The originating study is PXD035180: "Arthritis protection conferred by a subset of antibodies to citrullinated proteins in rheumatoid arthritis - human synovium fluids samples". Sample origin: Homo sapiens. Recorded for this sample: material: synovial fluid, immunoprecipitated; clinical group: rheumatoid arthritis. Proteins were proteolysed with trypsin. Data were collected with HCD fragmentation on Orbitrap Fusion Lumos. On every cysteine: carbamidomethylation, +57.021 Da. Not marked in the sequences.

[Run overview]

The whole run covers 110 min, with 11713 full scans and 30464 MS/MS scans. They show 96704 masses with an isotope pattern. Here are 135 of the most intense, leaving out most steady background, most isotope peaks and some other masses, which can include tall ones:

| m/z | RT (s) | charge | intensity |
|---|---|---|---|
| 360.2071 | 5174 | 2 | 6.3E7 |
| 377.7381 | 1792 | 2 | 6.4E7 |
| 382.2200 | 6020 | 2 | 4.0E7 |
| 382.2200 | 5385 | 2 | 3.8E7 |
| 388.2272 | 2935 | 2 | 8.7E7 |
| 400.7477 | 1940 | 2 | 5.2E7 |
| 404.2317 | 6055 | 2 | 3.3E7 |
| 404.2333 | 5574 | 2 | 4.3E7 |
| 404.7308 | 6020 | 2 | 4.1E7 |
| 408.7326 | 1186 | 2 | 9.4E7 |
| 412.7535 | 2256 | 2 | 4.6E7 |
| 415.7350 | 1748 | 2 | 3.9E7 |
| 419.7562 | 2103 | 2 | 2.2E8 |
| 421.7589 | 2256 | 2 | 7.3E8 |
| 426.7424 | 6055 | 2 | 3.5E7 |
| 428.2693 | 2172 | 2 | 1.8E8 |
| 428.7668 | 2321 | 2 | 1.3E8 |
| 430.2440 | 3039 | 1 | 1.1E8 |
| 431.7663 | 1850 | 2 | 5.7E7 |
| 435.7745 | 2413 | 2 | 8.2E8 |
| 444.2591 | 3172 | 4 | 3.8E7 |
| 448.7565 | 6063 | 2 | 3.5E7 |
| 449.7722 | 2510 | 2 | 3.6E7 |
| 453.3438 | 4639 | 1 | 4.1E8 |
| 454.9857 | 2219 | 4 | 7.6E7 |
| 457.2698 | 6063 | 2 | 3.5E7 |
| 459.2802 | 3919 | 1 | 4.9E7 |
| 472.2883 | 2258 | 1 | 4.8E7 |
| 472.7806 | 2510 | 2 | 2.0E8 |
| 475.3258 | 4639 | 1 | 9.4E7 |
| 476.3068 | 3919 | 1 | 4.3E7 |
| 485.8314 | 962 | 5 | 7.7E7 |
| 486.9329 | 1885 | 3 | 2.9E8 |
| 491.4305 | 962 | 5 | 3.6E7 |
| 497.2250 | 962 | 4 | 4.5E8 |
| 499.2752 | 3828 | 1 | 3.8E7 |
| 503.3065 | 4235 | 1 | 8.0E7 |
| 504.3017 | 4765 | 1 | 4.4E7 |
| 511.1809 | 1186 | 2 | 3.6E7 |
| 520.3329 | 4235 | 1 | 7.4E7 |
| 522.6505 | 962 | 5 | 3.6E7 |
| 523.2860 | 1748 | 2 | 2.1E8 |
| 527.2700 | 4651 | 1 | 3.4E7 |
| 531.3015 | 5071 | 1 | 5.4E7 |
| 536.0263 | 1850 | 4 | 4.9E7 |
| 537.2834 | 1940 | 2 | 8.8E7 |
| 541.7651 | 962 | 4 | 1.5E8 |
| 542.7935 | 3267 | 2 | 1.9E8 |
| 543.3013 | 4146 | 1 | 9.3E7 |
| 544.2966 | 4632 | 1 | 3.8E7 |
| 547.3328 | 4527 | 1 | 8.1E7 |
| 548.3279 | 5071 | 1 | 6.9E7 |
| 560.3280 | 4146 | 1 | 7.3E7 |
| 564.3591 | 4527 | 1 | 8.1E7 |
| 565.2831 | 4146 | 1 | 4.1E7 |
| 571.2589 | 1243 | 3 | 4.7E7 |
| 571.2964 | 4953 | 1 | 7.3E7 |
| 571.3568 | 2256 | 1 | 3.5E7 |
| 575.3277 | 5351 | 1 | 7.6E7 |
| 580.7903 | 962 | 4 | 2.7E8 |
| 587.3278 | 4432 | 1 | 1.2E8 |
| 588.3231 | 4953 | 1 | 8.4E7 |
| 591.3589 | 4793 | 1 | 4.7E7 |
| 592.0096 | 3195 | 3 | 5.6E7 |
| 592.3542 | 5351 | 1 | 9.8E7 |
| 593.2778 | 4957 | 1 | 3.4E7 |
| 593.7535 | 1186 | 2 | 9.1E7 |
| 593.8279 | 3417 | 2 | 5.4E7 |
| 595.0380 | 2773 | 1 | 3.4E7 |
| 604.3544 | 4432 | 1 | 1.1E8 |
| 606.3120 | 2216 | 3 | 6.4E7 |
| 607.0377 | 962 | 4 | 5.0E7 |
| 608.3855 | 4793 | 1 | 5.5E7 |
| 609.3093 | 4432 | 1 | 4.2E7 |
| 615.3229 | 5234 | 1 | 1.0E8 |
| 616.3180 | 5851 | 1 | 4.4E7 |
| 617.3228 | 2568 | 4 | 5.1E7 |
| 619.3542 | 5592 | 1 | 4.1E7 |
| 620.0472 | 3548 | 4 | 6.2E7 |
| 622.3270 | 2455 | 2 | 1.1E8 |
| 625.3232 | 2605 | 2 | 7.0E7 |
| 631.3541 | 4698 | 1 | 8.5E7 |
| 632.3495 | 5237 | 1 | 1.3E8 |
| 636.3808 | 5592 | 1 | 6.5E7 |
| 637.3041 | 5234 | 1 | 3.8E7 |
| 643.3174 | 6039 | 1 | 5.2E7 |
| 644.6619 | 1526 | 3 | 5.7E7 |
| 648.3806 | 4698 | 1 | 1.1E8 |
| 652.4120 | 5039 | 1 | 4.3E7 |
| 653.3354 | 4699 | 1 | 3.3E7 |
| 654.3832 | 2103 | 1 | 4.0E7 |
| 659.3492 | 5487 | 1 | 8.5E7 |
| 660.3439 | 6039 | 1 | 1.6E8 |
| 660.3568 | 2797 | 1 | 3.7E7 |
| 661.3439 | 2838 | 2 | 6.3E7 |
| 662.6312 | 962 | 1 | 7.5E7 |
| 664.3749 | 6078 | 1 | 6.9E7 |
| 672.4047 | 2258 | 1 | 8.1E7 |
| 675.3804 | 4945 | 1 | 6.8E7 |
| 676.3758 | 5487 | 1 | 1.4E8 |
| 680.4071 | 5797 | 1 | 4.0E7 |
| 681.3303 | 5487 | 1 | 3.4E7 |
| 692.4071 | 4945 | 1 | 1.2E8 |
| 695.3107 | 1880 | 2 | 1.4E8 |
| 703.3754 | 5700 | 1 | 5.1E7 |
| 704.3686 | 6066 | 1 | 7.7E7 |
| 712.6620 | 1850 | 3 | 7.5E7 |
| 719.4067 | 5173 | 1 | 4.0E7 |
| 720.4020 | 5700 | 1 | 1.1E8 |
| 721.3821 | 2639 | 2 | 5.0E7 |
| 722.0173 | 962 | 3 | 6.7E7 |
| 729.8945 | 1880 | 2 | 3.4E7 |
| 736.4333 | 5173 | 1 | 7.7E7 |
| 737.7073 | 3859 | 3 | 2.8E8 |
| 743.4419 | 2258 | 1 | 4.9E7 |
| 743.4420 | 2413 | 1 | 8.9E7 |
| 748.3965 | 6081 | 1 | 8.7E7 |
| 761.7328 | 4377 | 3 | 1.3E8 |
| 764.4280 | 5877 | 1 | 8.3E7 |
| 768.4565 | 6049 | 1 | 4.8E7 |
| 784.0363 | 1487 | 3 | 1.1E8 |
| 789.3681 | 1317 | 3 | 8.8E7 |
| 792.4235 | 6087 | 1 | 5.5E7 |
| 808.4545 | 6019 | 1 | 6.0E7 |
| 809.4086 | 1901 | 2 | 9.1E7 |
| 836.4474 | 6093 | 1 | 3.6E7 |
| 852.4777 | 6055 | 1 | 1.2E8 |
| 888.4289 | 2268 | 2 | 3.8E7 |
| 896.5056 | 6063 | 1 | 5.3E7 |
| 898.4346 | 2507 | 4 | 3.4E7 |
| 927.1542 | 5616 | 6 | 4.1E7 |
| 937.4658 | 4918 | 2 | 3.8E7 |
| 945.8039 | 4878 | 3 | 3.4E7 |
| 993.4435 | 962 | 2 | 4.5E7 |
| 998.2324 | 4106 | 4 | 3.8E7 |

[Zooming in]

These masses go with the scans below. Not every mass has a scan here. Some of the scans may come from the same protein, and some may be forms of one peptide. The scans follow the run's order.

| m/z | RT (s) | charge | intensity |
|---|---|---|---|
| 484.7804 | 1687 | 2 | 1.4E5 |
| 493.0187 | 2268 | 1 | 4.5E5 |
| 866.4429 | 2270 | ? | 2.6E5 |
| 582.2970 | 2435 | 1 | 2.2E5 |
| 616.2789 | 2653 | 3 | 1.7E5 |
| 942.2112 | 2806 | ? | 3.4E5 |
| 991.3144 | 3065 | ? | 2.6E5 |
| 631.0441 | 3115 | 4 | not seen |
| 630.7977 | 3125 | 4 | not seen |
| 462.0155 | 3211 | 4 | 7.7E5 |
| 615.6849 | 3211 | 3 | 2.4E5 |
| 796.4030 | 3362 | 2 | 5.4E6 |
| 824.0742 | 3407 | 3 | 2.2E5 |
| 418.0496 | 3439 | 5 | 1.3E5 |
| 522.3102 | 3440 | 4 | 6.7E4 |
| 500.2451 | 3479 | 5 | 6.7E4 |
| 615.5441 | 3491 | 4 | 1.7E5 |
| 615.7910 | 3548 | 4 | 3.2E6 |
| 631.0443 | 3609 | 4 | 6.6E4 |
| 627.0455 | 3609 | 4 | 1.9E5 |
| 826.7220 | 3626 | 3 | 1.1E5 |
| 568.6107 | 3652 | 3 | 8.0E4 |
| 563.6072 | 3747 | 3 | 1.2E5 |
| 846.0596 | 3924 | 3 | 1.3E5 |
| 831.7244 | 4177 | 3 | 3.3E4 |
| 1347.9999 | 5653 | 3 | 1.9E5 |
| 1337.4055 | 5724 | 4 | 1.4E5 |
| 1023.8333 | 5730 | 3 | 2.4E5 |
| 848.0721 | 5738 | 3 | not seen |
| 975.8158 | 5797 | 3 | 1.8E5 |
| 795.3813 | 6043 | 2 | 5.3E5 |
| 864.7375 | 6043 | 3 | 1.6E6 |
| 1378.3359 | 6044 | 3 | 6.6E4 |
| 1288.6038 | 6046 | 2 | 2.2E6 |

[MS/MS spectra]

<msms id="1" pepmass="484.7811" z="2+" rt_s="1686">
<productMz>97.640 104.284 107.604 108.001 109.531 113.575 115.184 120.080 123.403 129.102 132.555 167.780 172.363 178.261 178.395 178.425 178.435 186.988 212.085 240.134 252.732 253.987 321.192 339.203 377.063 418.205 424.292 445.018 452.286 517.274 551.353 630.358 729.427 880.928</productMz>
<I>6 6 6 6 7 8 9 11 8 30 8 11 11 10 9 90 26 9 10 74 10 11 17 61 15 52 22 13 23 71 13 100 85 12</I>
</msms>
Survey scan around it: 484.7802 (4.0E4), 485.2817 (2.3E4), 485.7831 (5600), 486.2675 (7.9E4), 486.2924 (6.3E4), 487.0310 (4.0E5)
Hits:
#1 (pyro)-QKVLVNER: very high
Source protein: Haptoglobin-related protein (HPR, P00739)
Ions assigned: [(418.205, "y3"), (517.274, "y4"), (630.358, "y5"), (729.427, "y6"), (240.134, "b2"), (339.203, "b3"), (452.286, "b4"), (551.353, "b5"), (321.192, "b3-H2O"), (424.292, "a4")]

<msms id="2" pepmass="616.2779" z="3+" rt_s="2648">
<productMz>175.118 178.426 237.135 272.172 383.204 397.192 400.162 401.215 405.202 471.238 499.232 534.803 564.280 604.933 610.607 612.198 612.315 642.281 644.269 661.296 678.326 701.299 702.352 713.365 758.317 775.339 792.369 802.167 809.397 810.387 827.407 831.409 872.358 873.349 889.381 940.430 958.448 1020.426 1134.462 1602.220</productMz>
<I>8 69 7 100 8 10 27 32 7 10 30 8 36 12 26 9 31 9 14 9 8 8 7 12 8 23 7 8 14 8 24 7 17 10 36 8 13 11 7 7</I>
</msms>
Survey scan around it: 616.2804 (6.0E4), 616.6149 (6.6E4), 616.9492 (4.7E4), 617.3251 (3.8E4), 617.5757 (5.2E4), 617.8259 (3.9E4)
Hits:
#1 FDHVITNMNNN(-nh3)YEPR: very low
#2 FDHVITNMNN(-nh3)NYEPR: very low
#3 FDHVITNMN(-nh3)NNYEPR: very low
Source protein: Complement C1q subcomponent subunit B (C1QB, P02746), if the peptide is right
Ions assigned (best match): [(175.118, "y1"), (272.172, "y2"), (401.215, "y3"), (564.280, "y4"), (661.296, "y5"), (775.339, "y6"), (889.381, "y7"), (1020.426, "y8"), (1134.462, "y9"), (400.162, "b3"), (499.232, "b4"), (612.315, "b5"), (713.365, "b6"), (827.407, "b7"), (958.448, "b8"), (642.281, "b11 2+"), (383.204, "y3-H2O"), (644.269, "y5-NH3"), (758.317, "y6-NH3"), (872.358, "y7-NH3"), (809.397, "b7-H2O"), (810.387, "b7-NH3"), (405.202, "b7-H2O 2+"), (940.430, "b8-H2O"), (471.238, "a4"), (610.607, "prec-NH3 3+"), (237.135, "int(HV)")]

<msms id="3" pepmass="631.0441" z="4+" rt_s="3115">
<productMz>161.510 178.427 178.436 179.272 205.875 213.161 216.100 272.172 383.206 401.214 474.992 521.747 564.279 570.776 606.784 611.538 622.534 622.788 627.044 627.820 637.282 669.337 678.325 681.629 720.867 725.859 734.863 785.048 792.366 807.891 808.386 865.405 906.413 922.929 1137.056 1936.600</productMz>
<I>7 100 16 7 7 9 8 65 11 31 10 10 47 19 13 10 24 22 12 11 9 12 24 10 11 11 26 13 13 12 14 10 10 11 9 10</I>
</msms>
Hits:
#1 (fo)-DQTIRFDHVITNM(ox)NNNYEPR: very low
#2 DQT(fo)IRFDHVITNM(ox)NNNYEPR: very low
Source protein: Complement C1q subcomponent subunit B (C1QB, P02746), if the peptide is right
Ions assigned (best match): [(272.172, "y2"), (401.214, "y3"), (564.279, "y4"), (678.325, "y5"), (792.366, "y6"), (906.413, "y7"), (570.776, "b9 2+"), (734.863, "b12 2+"), (808.386, "b13 2+"), (865.405, "b14 2+"), (383.206, "y3-H2O"), (725.859, "b12-H2O 2+"), (213.161, "int(VI)"), (216.100, "int(TN)")]

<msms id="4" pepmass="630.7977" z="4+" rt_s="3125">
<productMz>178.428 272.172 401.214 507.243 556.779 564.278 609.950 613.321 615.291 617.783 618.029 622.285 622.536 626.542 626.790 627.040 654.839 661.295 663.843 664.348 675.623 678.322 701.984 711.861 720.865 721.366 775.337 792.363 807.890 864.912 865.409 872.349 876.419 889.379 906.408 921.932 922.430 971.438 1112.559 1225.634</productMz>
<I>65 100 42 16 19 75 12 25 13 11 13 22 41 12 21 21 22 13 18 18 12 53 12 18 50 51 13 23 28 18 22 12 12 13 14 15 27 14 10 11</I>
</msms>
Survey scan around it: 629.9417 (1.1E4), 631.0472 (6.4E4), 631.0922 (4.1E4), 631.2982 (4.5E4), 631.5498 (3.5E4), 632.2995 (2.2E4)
Hits: no reliable match

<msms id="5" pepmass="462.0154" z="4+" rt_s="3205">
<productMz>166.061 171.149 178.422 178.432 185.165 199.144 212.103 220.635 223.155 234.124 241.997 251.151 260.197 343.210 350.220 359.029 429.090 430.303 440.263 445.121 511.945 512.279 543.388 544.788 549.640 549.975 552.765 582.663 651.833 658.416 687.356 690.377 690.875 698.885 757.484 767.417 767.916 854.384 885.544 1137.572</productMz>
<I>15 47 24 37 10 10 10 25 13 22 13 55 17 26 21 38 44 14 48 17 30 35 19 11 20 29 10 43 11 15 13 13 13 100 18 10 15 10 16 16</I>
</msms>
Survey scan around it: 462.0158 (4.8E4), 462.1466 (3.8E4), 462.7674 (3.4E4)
Hits:
#1 VVLHPNYHQVDIGLIK: very high
Source protein: Haptoglobin-related protein (HPR, P00739)
Ions assigned: [(260.197, "y2"), (430.303, "y4"), (543.388, "y5"), (658.416, "y6"), (757.484, "y7"), (885.544, "y8"), (698.885, "y12 2+"), (767.417, "y13 2+"), (511.945, "y13 3+"), (549.640, "y14 3+"), (582.663, "y15 3+"), (199.144, "b2"), (544.788, "b9 2+"), (651.833, "b11 2+"), (690.377, "y12-NH3 2+"), (171.149, "a2"), (212.103, "int(PN)"), (223.155, "int(LH-CO)"), (251.151, "int(LH)"), (350.220, "int(VLH)"), (512.279, "y13 3+ iso1"), (549.975, "y14 3+ iso1"), (690.875, "y12-NH3 2+ iso1"), (767.916, "y13 2+ iso1")]

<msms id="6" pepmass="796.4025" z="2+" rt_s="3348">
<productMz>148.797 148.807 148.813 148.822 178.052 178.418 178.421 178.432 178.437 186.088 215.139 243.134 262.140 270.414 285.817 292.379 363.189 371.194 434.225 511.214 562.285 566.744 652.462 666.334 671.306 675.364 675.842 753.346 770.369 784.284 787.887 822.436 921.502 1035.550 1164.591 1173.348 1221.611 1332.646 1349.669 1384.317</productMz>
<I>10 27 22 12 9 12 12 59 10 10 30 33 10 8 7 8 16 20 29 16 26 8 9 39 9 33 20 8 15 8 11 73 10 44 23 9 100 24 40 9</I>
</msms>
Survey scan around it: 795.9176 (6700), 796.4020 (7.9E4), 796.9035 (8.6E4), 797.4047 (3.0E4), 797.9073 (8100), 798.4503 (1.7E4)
Hits:
#1 LEQGENVFLQATDK: very high
Source protein: Complement C1q subcomponent subunit B (C1QB, P02746)
Ions assigned: [(262.140, "y2"), (363.189, "y3"), (434.225, "y4"), (562.285, "y5"), (675.364, "y6"), (822.436, "y7"), (921.502, "y8"), (1035.550, "y9"), (1164.591, "y10"), (1221.611, "y11"), (1349.669, "y12"), (243.134, "b2"), (371.194, "b3"), (671.306, "b6"), (770.369, "b7"), (1332.646, "y12-NH3"), (666.334, "y12-H2O 2+"), (753.346, "b7-NH3"), (215.139, "a2"), (787.887, "prec-NH3 2+"), (186.088, "int(QG)")]

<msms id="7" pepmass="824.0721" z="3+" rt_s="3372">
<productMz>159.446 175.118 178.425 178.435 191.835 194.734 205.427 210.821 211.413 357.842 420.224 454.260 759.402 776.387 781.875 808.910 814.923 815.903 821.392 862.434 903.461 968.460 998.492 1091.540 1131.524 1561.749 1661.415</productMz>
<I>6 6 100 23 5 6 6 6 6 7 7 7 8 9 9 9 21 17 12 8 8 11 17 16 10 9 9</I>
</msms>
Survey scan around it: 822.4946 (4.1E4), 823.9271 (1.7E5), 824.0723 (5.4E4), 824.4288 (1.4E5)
Hits:
#1 SGKFTCKVPGLYYFTYHASSR at M+1: high
Source protein: Complement C1q subcomponent subunit B (C1QB, P02746)
Ions assigned: [(175.118, "y1"), (821.392, "y7"), (968.460, "y8"), (1131.524, "y9"), (1561.749, "y13"), (420.224, "b4"), (815.903, "b14-H2O 2+")]

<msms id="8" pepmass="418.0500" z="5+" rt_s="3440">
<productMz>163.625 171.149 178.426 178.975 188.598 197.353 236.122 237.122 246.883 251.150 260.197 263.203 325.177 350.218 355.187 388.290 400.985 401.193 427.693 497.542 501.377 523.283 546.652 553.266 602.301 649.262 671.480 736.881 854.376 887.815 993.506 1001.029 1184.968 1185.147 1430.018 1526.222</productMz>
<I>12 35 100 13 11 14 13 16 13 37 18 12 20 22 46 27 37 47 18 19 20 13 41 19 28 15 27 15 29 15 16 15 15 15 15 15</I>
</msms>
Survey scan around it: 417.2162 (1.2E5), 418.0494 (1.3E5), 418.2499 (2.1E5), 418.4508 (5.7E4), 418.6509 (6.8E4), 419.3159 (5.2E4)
Hits:
#1 VVLHPNYHQVDIGLIKLK: high
Source protein: Haptoglobin-related protein (HPR, P00739)
Ions assigned: [(260.197, "y2"), (388.290, "y3"), (501.377, "y4"), (671.480, "y6"), (546.652, "y14 3+"), (736.881, "b13 2+"), (171.149, "a2"), (350.218, "int(VLH)")]

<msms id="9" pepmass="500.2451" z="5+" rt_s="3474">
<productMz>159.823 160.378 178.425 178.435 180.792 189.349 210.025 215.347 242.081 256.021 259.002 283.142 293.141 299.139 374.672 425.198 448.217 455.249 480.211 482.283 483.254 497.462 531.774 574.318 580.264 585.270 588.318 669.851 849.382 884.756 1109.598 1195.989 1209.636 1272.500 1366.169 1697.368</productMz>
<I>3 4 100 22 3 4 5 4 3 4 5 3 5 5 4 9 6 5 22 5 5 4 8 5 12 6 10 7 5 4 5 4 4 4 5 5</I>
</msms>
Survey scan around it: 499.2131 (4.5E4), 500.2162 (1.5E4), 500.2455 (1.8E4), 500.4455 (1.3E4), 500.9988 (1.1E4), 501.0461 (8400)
Hits:
#1 SGKFTCKVPGLYYFTYHAS(fo)SR: very low
#2 SGKFTCKVPGLYYFTYHASS(fo)R: very low
Source protein: Complement C1q subcomponent subunit B (C1QB, P02746), if the peptide is right
Ions assigned (best match): [(448.217, "y4"), (585.270, "y5"), (293.141, "y5 2+"), (374.672, "y6 2+"), (849.382, "y7"), (425.198, "y7 2+"), (580.264, "y9 2+"), (531.774, "b10 2+"), (588.318, "b11 2+"), (669.851, "b12 2+")]

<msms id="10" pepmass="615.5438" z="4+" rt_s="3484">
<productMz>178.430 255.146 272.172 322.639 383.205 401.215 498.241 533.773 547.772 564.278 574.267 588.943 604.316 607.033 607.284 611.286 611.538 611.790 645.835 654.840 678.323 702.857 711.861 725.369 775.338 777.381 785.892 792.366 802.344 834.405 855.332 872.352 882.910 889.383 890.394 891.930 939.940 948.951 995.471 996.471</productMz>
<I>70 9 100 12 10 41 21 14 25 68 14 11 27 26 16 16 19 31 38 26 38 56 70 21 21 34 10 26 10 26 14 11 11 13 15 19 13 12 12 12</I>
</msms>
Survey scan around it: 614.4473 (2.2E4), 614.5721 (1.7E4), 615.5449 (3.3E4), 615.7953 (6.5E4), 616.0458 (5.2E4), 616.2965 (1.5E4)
Hits:
#1 DQT(-h2o)IRFDHVITNMNNNYEPR: very low
#2 D(-h2o)QTIRFDHVITNMNNNYEPR: very low
#3 DQTIRFD(-h2o)HVITNMNNNYEPR: very low
Source protein: Complement C1q subcomponent subunit B (C1QB, P02746)
Ions assigned (best match): [(272.172, "y2"), (401.215, "y3"), (564.278, "y4"), (678.323, "y5"), (792.366, "y6"), (995.471, "b8"), (498.241, "b8 2+"), (547.772, "b9 2+"), (604.316, "b10 2+"), (654.840, "b11 2+"), (711.861, "b12 2+"), (777.381, "b13 2+"), (834.405, "b14 2+"), (255.146, "y2-NH3"), (383.205, "y3-H2O"), (775.338, "y6-NH3"), (889.383, "y7-NH3"), (725.369, "b6-H2O"), (645.835, "b11-H2O 2+"), (702.857, "b12-H2O 2+"), (882.910, "b15-NH3 2+"), (939.940, "b16-NH3 2+"), (611.286, "prec-NH3 4+"), (611.538, "prec-NH3 4+ iso1"), (611.790, "prec-NH3 4+ iso2"), (890.394, "y7-NH3 iso1"), (996.471, "b8 iso1")]

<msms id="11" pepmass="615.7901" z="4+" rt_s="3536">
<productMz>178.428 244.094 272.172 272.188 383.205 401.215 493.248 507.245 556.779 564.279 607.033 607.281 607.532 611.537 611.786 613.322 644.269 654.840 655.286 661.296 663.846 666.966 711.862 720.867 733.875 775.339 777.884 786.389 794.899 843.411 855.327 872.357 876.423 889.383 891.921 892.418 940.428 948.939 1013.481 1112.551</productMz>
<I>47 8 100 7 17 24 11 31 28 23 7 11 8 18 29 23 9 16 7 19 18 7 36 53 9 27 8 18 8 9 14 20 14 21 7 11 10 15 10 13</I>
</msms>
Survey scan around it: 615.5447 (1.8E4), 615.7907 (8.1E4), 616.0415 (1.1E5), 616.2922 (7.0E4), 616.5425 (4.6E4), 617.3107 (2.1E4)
Hits:
#1 DQTIRFDHVITNMNNN(-nh3)YEPR: moderate
#2 DQTIRFDHVITNMNN(-nh3)NYEPR: very low
Source protein: Complement C1q subcomponent subunit B (C1QB, P02746), if the peptide is right
Ions assigned (best match): [(272.172, "y2"), (401.215, "y3"), (564.279, "y4"), (661.296, "y5"), (775.339, "y6"), (889.383, "y7"), (244.094, "b2"), (876.423, "b7"), (1013.481, "b8"), (507.245, "b8 2+"), (1112.551, "b9"), (556.779, "b9 2+"), (613.322, "b10 2+"), (663.846, "b11 2+"), (720.867, "b12 2+"), (786.389, "b13 2+"), (843.411, "b14 2+"), (948.939, "b16 2+"), (383.205, "y3-H2O"), (644.269, "y5-NH3"), (872.357, "y7-NH3"), (654.840, "b11-H2O 2+"), (711.862, "b12-H2O 2+"), (891.921, "b15-NH3 2+"), (940.428, "b16-NH3 2+"), (611.537, "prec-NH3 4+"), (611.786, "prec-NH3 4+ iso1"), (892.418, "b15-NH3 2+ iso1")]

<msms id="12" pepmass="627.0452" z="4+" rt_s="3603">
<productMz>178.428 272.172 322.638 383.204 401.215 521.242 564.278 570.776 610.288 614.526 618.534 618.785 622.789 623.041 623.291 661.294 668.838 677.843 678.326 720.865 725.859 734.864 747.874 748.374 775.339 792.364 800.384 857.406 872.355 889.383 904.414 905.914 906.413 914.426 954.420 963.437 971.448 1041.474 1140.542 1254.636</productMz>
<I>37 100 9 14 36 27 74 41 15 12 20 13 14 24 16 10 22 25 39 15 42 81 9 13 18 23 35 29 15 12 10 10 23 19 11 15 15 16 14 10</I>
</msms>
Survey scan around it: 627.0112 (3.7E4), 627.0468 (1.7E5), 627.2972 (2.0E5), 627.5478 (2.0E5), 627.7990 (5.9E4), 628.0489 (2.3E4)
Hits:
#1 DQT(fo)IRFDHVITNMNNNYEPR: moderate
#2 (fo)-DQTIRFDHVITNMNNNYEPR: very low
Source protein: Complement C1q subcomponent subunit B (C1QB, P02746), if the peptide is right
Ions assigned (best match): [(272.172, "y2"), (401.215, "y3"), (564.278, "y4"), (678.326, "y5"), (792.364, "y6"), (906.413, "y7"), (904.414, "b7"), (1041.474, "b8"), (521.242, "b8 2+"), (1140.542, "b9"), (570.776, "b9 2+"), (677.843, "b11 2+"), (734.864, "b12 2+"), (800.384, "b13 2+"), (857.406, "b14 2+"), (914.426, "b15 2+"), (971.448, "b16 2+"), (383.204, "y3-H2O"), (661.294, "y5-NH3"), (775.339, "y6-NH3"), (889.383, "y7-NH3"), (668.838, "b11-H2O 2+"), (725.859, "b12-H2O 2+"), (905.914, "b15-NH3 2+"), (622.789, "prec-NH3 4+"), (623.041, "prec-NH3 4+ iso1"), (623.291, "prec-NH3 4+ iso2")]

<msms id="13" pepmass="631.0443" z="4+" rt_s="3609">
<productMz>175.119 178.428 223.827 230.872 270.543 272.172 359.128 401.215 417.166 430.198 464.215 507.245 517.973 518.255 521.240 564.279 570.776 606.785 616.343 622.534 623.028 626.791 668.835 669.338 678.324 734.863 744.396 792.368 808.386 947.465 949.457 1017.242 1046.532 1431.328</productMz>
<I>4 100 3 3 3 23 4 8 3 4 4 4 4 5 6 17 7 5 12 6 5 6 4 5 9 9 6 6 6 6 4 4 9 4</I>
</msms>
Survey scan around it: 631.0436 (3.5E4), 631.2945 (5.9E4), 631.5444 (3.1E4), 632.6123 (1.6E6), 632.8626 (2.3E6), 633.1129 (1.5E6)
Hits:
#1 (fo)-DQTIRFDHVITNM(ox)NNNYEPR: low
#2 DQT(fo)IRFDHVITNM(ox)NNNYEPR: low
Source protein: Complement C1q subcomponent subunit B (C1QB, P02746), if the peptide is right
Ions assigned (best match): [(175.119, "y1"), (272.172, "y2"), (401.215, "y3"), (564.279, "y4"), (678.324, "y5"), (792.368, "y6"), (521.240, "b8 2+"), (570.776, "b9 2+"), (734.863, "b12 2+"), (808.386, "b13 2+"), (668.835, "b11-H2O 2+"), (669.338, "b11-NH3 2+"), (626.791, "prec-NH3 4+")]

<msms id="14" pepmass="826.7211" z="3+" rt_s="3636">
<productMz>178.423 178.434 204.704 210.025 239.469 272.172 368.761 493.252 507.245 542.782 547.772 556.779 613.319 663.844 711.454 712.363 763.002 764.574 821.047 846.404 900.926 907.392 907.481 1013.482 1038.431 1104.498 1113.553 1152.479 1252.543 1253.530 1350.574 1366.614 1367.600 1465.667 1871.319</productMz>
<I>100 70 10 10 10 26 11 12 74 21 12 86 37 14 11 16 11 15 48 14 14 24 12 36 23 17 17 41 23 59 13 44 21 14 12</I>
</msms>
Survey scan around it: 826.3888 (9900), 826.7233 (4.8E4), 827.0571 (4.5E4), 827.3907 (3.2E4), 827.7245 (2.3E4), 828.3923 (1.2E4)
Hits:
#1 DQTIRFDHVITNMNN(deam)NYEPR: low
#2 DQTIRFDHVITNMN(deam)NNYEPR: very low
#3 DQTIRFDHVITNMNNN(deam)YEPR: very low
Source protein: Complement C1q subcomponent subunit B (C1QB, P02746)
Ions assigned (best match): [(272.172, "y2"), (907.392, "y7"), (1038.431, "y8"), (1152.479, "y9"), (1253.530, "y10"), (1366.614, "y11"), (1465.667, "y12"), (1013.482, "b8"), (507.245, "b8 2+"), (556.779, "b9 2+"), (613.319, "b10 2+"), (663.844, "b11 2+"), (900.926, "b15 2+"), (547.772, "b9-H2O 2+"), (821.047, "prec-NH3 3+")]

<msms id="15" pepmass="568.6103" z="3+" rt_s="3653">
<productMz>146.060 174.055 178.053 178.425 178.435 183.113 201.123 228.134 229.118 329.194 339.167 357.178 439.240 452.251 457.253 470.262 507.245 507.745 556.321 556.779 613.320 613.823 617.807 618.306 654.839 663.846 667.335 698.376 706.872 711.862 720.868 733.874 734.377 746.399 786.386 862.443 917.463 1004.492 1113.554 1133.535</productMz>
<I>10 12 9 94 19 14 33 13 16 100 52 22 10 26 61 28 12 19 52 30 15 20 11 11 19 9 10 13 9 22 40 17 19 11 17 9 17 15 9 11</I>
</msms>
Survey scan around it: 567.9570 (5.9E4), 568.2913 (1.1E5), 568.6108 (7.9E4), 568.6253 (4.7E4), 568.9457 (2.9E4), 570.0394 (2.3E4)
Hits:
#1 DQTIRFDHVITNMN: moderate
Source protein: Complement C1q subcomponent subunit B (C1QB, P02746), if the peptide is right
Ions assigned: [(507.245, "b8 2+"), (556.779, "b9 2+"), (613.320, "b10 2+"), (663.846, "b11 2+"), (720.868, "b12 2+"), (786.386, "b13 2+"), (654.839, "b11-H2O 2+"), (711.862, "b12-H2O 2+"), (613.823, "b10 2+ iso1")]

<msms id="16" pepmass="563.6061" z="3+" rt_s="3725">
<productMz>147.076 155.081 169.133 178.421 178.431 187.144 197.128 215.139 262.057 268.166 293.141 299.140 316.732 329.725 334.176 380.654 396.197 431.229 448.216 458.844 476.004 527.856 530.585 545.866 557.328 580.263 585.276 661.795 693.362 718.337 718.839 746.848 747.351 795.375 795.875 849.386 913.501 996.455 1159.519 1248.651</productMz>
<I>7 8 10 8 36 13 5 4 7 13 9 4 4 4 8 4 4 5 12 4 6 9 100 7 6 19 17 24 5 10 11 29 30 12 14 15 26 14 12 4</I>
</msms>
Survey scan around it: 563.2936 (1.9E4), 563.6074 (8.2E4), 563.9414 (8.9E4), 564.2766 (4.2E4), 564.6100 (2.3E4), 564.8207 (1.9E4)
Hits:
#1 VPGLYYFTYHAS(fo)SR: low
#2 VPGLYYFTYHASS(fo)R: low
Source protein: Complement C1q subcomponent subunit B (C1QB, P02746)
Ions assigned (best match): [(448.216, "y4"), (585.276, "y5"), (293.141, "y5 2+"), (849.386, "y7"), (996.455, "y8"), (1159.519, "y9"), (580.263, "y9 2+"), (661.795, "y10 2+"), (718.337, "y11 2+"), (746.848, "y12 2+"), (795.375, "y13 2+"), (530.585, "y13 3+"), (197.128, "b2"), (693.362, "b6"), (169.133, "a2"), (268.166, "int(PGL)"), (334.176, "int(GLY)"), (431.229, "int(PGLY)"), (718.839, "y11 2+ iso1"), (747.351, "y12 2+ iso1"), (795.875, "y13 2+ iso1")]

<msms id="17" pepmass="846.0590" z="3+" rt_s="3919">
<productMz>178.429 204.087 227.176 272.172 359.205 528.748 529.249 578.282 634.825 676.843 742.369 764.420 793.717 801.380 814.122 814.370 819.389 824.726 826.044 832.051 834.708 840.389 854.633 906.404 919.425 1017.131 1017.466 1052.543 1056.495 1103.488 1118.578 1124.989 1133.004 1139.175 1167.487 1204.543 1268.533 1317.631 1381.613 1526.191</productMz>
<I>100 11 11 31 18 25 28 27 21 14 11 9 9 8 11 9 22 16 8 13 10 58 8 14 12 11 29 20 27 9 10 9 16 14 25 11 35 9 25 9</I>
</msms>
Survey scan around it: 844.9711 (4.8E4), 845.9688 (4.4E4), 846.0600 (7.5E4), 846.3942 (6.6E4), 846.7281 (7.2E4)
Hits:
#1 (carb)-DQTIRFDHVITNM(ox)NNNYEPR: very low
Source protein: Complement C1q subcomponent subunit B (C1QB, P02746), if the peptide is right
Ions assigned: [(272.172, "y2"), (906.404, "y7"), (1167.487, "y9"), (1268.533, "y10"), (1381.613, "y11"), (919.425, "b7"), (1056.495, "b8"), (528.748, "b8 2+"), (578.282, "b9 2+"), (634.825, "b10 2+"), (742.369, "b12 2+"), (1133.004, "b18 2+"), (1103.488, "y9-CH4SO"), (1204.543, "y10-CH4SO"), (824.726, "prec-CH4SO 3+"), (840.389, "prec-NH3 3+"), (529.249, "b8 2+ iso1")]

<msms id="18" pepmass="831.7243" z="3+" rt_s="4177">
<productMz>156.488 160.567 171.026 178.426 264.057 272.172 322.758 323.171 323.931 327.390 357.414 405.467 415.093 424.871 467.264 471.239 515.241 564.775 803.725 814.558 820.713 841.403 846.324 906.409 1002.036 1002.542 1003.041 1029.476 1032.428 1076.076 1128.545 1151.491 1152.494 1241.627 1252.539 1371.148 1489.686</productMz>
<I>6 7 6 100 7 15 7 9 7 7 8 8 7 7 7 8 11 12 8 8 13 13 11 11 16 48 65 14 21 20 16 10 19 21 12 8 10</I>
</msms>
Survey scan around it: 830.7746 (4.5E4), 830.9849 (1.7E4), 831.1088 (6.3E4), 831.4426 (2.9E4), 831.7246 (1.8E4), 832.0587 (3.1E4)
Hits:
#1 DQTIRFDH(ox)VITNMNNNYEPR: very low
Source protein: Complement C1q subcomponent subunit B (C1QB, P02746), if the peptide is right
Ions assigned: [(272.172, "y2"), (906.409, "y7"), (1151.491, "y9"), (1252.539, "y10"), (1029.476, "b8"), (515.241, "b8 2+"), (1128.545, "b9"), (564.775, "b9 2+"), (1241.627, "b10"), (467.264, "int(H(ox)VIT)")]

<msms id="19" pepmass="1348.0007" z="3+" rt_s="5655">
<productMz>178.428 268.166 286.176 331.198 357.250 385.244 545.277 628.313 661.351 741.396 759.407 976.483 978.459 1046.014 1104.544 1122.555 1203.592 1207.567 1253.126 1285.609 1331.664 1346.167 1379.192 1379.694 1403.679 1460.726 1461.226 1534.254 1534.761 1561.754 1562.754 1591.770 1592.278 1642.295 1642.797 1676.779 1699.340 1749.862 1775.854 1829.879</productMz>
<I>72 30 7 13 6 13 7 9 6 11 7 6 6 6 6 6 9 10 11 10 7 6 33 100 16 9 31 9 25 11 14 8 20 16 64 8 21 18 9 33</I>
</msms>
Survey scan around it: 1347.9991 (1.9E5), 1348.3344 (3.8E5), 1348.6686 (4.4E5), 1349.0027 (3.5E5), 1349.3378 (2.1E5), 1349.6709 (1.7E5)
Hits:
#1 ATLVCTITDFYPGVVTVDWKVDGTPVTQGMETTQPSK: high
Ions assigned: [(331.198, "y3"), (661.351, "y6"), (978.459, "y9"), (1207.567, "y11"), (1403.679, "y13"), (1561.754, "y15"), (1676.779, "y16"), (1775.854, "y17"), (1379.192, "y26 2+"), (1460.726, "y27 2+"), (1534.254, "y28 2+"), (1591.770, "y29 2+"), (1642.295, "y30 2+"), (286.176, "b3"), (385.244, "b4"), (545.277, "b5"), (759.407, "b7"), (1122.555, "b10"), (1285.609, "b11"), (268.166, "b3-H2O"), (628.313, "b6-H2O"), (741.396, "b7-H2O"), (1104.544, "b10-H2O"), (357.250, "a4"), (1379.694, "y26 2+ iso1"), (1461.226, "y27 2+ iso1"), (1534.761, "y28 2+ iso1"), (1562.754, "y15 iso1"), (1592.278, "y29 2+ iso1")]

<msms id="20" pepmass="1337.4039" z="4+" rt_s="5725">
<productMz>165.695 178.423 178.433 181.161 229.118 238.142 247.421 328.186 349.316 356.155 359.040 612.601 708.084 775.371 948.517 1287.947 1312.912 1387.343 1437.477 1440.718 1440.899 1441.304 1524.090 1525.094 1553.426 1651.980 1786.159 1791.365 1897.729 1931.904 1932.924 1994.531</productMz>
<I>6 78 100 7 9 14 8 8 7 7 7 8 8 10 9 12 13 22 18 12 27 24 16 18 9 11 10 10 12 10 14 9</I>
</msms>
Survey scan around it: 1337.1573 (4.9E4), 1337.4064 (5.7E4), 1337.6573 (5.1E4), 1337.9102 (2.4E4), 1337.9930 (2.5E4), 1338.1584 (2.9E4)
Hits: no peptide assigned

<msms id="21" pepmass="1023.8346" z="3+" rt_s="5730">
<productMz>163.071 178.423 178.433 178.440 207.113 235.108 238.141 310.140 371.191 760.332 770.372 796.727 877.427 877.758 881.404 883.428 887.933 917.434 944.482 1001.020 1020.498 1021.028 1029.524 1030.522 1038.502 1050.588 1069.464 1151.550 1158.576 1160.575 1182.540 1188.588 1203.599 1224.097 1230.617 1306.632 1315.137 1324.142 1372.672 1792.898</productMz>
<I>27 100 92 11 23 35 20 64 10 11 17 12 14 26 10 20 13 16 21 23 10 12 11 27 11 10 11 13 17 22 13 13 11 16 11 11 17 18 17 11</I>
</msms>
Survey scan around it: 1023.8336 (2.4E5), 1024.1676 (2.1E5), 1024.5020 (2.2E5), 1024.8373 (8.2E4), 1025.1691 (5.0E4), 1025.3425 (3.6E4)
Hits:
#1 LEQGENVFLQATDKNSLLGMEGANSIFSG: high
Source protein: Complement C1q subcomponent subunit B (C1QB, P02746)
Ions assigned: [(163.071, "y2"), (310.140, "y3"), (881.404, "y9"), (1069.464, "y11"), (1182.540, "y12"), (1020.498, "y20 2+"), (371.191, "b3"), (770.372, "b7"), (917.434, "b8"), (1030.522, "b9"), (1158.576, "b10"), (887.933, "b16 2+"), (944.482, "b17 2+"), (1001.020, "b18 2+"), (1029.524, "b19 2+"), (1324.142, "b25 2+"), (1021.028, "b19-NH3 2+"), (1315.137, "b25-H2O 2+")]

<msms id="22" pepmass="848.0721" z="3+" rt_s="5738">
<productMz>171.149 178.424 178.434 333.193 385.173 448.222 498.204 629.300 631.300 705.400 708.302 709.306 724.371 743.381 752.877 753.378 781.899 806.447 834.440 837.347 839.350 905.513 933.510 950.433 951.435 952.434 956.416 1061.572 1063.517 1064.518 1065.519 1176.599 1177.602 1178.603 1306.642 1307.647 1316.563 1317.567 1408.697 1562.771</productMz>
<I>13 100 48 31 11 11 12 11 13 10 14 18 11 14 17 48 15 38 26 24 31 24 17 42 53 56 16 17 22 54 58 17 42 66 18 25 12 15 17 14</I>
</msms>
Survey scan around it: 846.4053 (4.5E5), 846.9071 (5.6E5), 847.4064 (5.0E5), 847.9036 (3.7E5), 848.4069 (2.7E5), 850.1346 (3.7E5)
Hits:
#1 VVTFCDYAYNTFQVT(fo)TGGMVLK: very low
#2 VVTFCDYAYNTFQVTTGGMVLK(fo): very low
Source protein: Complement C1q subcomponent subunit B (C1QB, P02746), if the peptide is right
Ions assigned (best match): [(705.400, "y7"), (834.440, "y8"), (933.510, "y9"), (1061.572, "y10"), (956.416, "b8"), (1316.563, "b11-H2O"), (1317.567, "b11-NH3"), (171.149, "a2")]

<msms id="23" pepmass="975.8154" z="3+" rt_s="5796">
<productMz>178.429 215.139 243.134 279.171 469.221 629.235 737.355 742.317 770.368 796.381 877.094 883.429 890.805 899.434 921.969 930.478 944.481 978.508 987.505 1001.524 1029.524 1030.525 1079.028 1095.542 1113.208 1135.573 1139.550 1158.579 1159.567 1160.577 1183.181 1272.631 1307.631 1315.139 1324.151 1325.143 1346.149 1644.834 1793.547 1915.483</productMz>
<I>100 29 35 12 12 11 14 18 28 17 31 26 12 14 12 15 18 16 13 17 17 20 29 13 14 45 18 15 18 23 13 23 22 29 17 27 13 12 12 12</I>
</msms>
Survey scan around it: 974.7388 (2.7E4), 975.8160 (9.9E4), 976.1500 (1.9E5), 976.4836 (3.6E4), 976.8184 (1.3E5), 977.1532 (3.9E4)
Relative to scan 21, this peptide measures about 144.06 Da lighter. The peaks in common include scan 21's b7, b9, b10, b17 2+, b19 2+ and b25 2+. Shifted by that mass: scan 21's y9 to 737.355 (y7 here).
Hits:
#1 LEQGENVFLQATDKNSLLGMEGANSIF: high
Source protein: Complement C1q subcomponent subunit B (C1QB, P02746)
Ions assigned: [(279.171, "y2"), (737.355, "y7"), (243.134, "b2"), (770.368, "b7"), (1030.525, "b9"), (1158.579, "b10"), (944.481, "b17 2+"), (1029.524, "b19 2+"), (1159.567, "b21 2+"), (1324.151, "b25 2+"), (899.434, "b8-H2O"), (1315.139, "b25-H2O 2+"), (215.139, "a2")]

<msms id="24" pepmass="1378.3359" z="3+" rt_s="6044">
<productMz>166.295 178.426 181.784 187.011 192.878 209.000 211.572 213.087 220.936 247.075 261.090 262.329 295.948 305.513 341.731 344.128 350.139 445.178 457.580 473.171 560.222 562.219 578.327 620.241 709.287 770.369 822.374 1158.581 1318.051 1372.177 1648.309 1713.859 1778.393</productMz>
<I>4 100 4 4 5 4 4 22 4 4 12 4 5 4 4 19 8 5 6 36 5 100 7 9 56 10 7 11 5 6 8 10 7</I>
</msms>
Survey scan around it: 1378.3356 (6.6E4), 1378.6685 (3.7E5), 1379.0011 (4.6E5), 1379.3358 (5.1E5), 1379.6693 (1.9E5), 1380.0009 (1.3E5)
Hits:
#1 LEQGENVFLQATDKNSLLGMEGANSIFSGFLLFPDMEA: low
Source protein: Complement C1q subcomponent subunit B (C1QB, P02746), if the peptide is right
Ions assigned: [(350.139, "y3"), (562.219, "y5"), (709.287, "y6"), (822.374, "y7"), (770.369, "b7"), (1158.581, "b10"), (1372.177, "b26-NH3 2+"), (344.128, "int(PDM)"), (473.171, "int(PDME)")]

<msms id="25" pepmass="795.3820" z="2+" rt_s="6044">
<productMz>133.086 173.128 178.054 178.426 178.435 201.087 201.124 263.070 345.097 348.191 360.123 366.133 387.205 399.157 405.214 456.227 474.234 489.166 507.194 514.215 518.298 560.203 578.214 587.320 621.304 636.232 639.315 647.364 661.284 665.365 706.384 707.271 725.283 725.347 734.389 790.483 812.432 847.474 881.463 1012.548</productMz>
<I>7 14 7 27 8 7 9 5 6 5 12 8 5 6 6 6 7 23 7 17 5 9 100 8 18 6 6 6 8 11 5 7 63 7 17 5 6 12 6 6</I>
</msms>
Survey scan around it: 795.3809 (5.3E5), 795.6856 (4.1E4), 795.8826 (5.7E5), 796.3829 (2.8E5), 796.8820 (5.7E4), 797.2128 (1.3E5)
Hits:
#1 SIFSGFLLFPDM(ox)EA: high
Source protein: Complement C1q subcomponent subunit B (C1QB, P02746)
Ions assigned: [(366.133, "y3"), (578.214, "y5"), (725.283, "y6"), (201.124, "b2"), (348.191, "b3"), (639.315, "b6"), (1012.548, "b9"), (201.087, "y2-H2O"), (514.215, "y5-CH4SO"), (560.203, "y5-H2O"), (661.284, "y6-CH4SO"), (707.271, "y6-H2O"), (474.234, "b5-H2O"), (621.304, "b6-H2O"), (734.389, "b7-H2O"), (847.474, "b8-H2O"), (173.128, "a2"), (263.070, "int(DM(ox))"), (360.123, "int(PDM(ox))"), (405.214, "int(IFSG)"), (489.166, "int(PDM(ox)E)"), (507.194, "int(FPDM(ox))")]

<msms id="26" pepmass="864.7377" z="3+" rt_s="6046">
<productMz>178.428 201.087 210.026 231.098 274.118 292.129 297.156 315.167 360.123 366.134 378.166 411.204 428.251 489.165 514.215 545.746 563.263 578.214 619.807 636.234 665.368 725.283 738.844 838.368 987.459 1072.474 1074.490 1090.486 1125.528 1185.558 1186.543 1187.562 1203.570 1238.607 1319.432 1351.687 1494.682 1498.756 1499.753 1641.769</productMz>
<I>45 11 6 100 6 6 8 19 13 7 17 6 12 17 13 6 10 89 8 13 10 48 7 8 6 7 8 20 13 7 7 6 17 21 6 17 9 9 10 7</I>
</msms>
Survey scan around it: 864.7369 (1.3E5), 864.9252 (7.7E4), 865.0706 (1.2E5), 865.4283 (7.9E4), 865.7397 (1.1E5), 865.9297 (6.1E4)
Relative to scan 25, the neutral mass is about 1002.44 Da heavier. The two peak together, so the shorter may have broken off the longer in the ion source. Recurring here: that scan's y3, y5 and y6. Moved by the same mass: scan 25's b2 to 1203.570 (b12 here), b6 to 1641.769 (b16 here).
Hits:
#1 NSLLGM(ox)EGANSIFSGFLLFPDM(ox)EA: high
Source protein: Complement C1q subcomponent subunit B (C1QB, P02746)
Ions assigned: [(366.134, "y3"), (578.214, "y5"), (725.283, "y6"), (838.368, "y7"), (315.167, "b3"), (428.251, "b4"), (1090.486, "b11"), (1203.570, "b12"), (1494.682, "b15"), (1641.769, "b16"), (201.087, "y2-H2O"), (514.215, "y5-CH4SO"), (297.156, "b3-H2O"), (1072.474, "b11-H2O"), (1185.558, "b12-H2O"), (1186.543, "b12-NH3"), (274.118, "int(FSG-H2O)"), (292.129, "int(FSG)"), (360.123, "int(PDM(ox))"), (489.165, "int(PDM(ox)E)")]

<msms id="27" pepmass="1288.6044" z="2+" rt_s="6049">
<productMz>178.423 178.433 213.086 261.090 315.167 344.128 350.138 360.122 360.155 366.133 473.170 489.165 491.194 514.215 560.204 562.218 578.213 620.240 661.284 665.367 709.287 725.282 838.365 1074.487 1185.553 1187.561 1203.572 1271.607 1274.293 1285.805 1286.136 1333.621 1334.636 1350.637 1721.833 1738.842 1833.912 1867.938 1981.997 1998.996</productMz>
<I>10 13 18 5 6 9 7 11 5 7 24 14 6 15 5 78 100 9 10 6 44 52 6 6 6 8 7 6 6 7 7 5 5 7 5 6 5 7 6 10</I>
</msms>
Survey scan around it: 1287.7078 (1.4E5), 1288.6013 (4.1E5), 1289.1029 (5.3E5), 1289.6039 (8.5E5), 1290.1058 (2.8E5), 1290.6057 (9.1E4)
Against scan 26, this peptide measures about 16.00 Da lighter. The peaks in common include that scan's b3, y3, y5, y6 and y7. Moved by the same mass: that scan's b11 to 1074.487, b12 to 1187.561.
Hits:
#1 NSLLGMEGANSIFSGFLLFPDM(ox)EA: high
Source protein: Complement C1q subcomponent subunit B (C1QB, P02746)
Ions assigned: [(366.133, "y3"), (578.213, "y5"), (725.282, "y6"), (838.365, "y7"), (315.167, "b3"), (1074.487, "b11"), (1187.561, "b12"), (1334.636, "b13"), (1738.842, "b17"), (1998.996, "b19"), (514.215, "y5-CH4SO"), (560.204, "y5-H2O"), (661.284, "y6-CH4SO"), (1721.833, "b17-NH3"), (1833.912, "b18-H2O"), (360.122, "int(PDM(ox))"), (360.155, "int(FPD)"), (489.165, "int(PDM(ox)E)")]

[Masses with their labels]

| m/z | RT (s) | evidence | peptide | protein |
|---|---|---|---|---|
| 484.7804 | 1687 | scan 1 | (pyro)-QKVLVNER | HPR |
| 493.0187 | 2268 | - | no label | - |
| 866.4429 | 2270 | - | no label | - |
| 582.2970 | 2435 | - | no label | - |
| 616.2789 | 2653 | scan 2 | FDHVITNMNNN(-nh3)YEPR (only a guess) | C1QB, if the peptide is right |
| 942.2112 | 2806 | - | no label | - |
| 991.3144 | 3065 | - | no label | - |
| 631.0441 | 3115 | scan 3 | (fo)-DQTIRFDHVITNM(ox)NNNYEPR (only a guess) | C1QB, if the peptide is right |
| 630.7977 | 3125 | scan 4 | no label | - |
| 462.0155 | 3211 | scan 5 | VVLHPNYHQVDIGLIK | HPR |
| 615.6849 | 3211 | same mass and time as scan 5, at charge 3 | VVLHPNYHQVDIGLIK | HPR |
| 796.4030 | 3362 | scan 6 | LEQGENVFLQATDK | C1QB |
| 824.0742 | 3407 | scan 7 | SGKFTCKVPGLYYFTYHASSR at M+1 | C1QB |
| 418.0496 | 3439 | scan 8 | VVLHPNYHQVDIGLIKLK | HPR |
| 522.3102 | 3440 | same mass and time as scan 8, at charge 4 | VVLHPNYHQVDIGLIKLK | HPR |
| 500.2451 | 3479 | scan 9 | SGKFTCKVPGLYYFTYHAS(fo)SR (only a guess) | C1QB, if the peptide is right |
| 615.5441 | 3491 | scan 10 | DQT(-h2o)IRFDHVITNMNNNYEPR (site uncertain) | C1QB |
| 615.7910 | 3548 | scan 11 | DQTIRFDHVITNMNNN(-nh3)YEPR (uncertain) | C1QB, if the peptide is right |
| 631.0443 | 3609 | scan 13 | (fo)-DQTIRFDHVITNM(ox)NNNYEPR (only a guess) | C1QB, if the peptide is right |
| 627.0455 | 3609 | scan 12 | DQT(fo)IRFDHVITNMNNNYEPR (uncertain) | C1QB, if the peptide is right |
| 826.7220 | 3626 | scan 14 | DQTIRFDHVITNMNN(deam)NYEPR (site uncertain) | C1QB |
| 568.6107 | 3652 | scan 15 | DQTIRFDHVITNMN (uncertain) | C1QB, if the peptide is right |
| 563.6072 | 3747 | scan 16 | VPGLYYFTYHAS(fo)SR (site uncertain) | C1QB |
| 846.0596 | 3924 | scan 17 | (carb)-DQTIRFDHVITNM(ox)NNNYEPR (only a guess) | C1QB, if the peptide is right |
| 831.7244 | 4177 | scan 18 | DQTIRFDH(ox)VITNMNNNYEPR (only a guess) | C1QB, if the peptide is right |
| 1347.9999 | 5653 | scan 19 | ATLVCTITDFYPGVVTVDWKVDGTPVTQGMETTQPSK | - |
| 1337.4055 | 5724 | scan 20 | no label | - |
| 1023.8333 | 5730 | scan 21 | LEQGENVFLQATDKNSLLGMEGANSIFSG | C1QB |
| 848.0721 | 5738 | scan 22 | VVTFCDYAYNTFQVT(fo)TGGMVLK (only a guess) | C1QB, if the peptide is right |
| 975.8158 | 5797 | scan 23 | LEQGENVFLQATDKNSLLGMEGANSIF | C1QB |
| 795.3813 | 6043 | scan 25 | SIFSGFLLFPDM(ox)EA | C1QB |
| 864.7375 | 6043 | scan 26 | NSLLGM(ox)EGANSIFSGFLLFPDM(ox)EA | C1QB |
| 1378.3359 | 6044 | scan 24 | LEQGENVFLQATDKNSLLGMEGANSIFSGFLLFPDMEA (uncertain) | C1QB, if the peptide is right |
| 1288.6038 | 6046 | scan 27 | NSLLGMEGANSIFSGFLLFPDM(ox)EA | C1QB |

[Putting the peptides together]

- Scans 1, 5 and 8: 3 peptides of Haptoglobin-related protein (HPR, P00739). These scans cover residues 178-203 of its 348 residues.
- Scans 6, 7, 10, 14, 16, 21, 23, 25, 26 and 27: 8 peptides of Complement C1q subcomponent subunit B (C1QB, P02746). These scans cover residues 137-177 and 216-253 of its 253 residues. Scans 2, 3, 9, 11, 12, 13, 15, 17, 18, 22 and 24 may belong here too.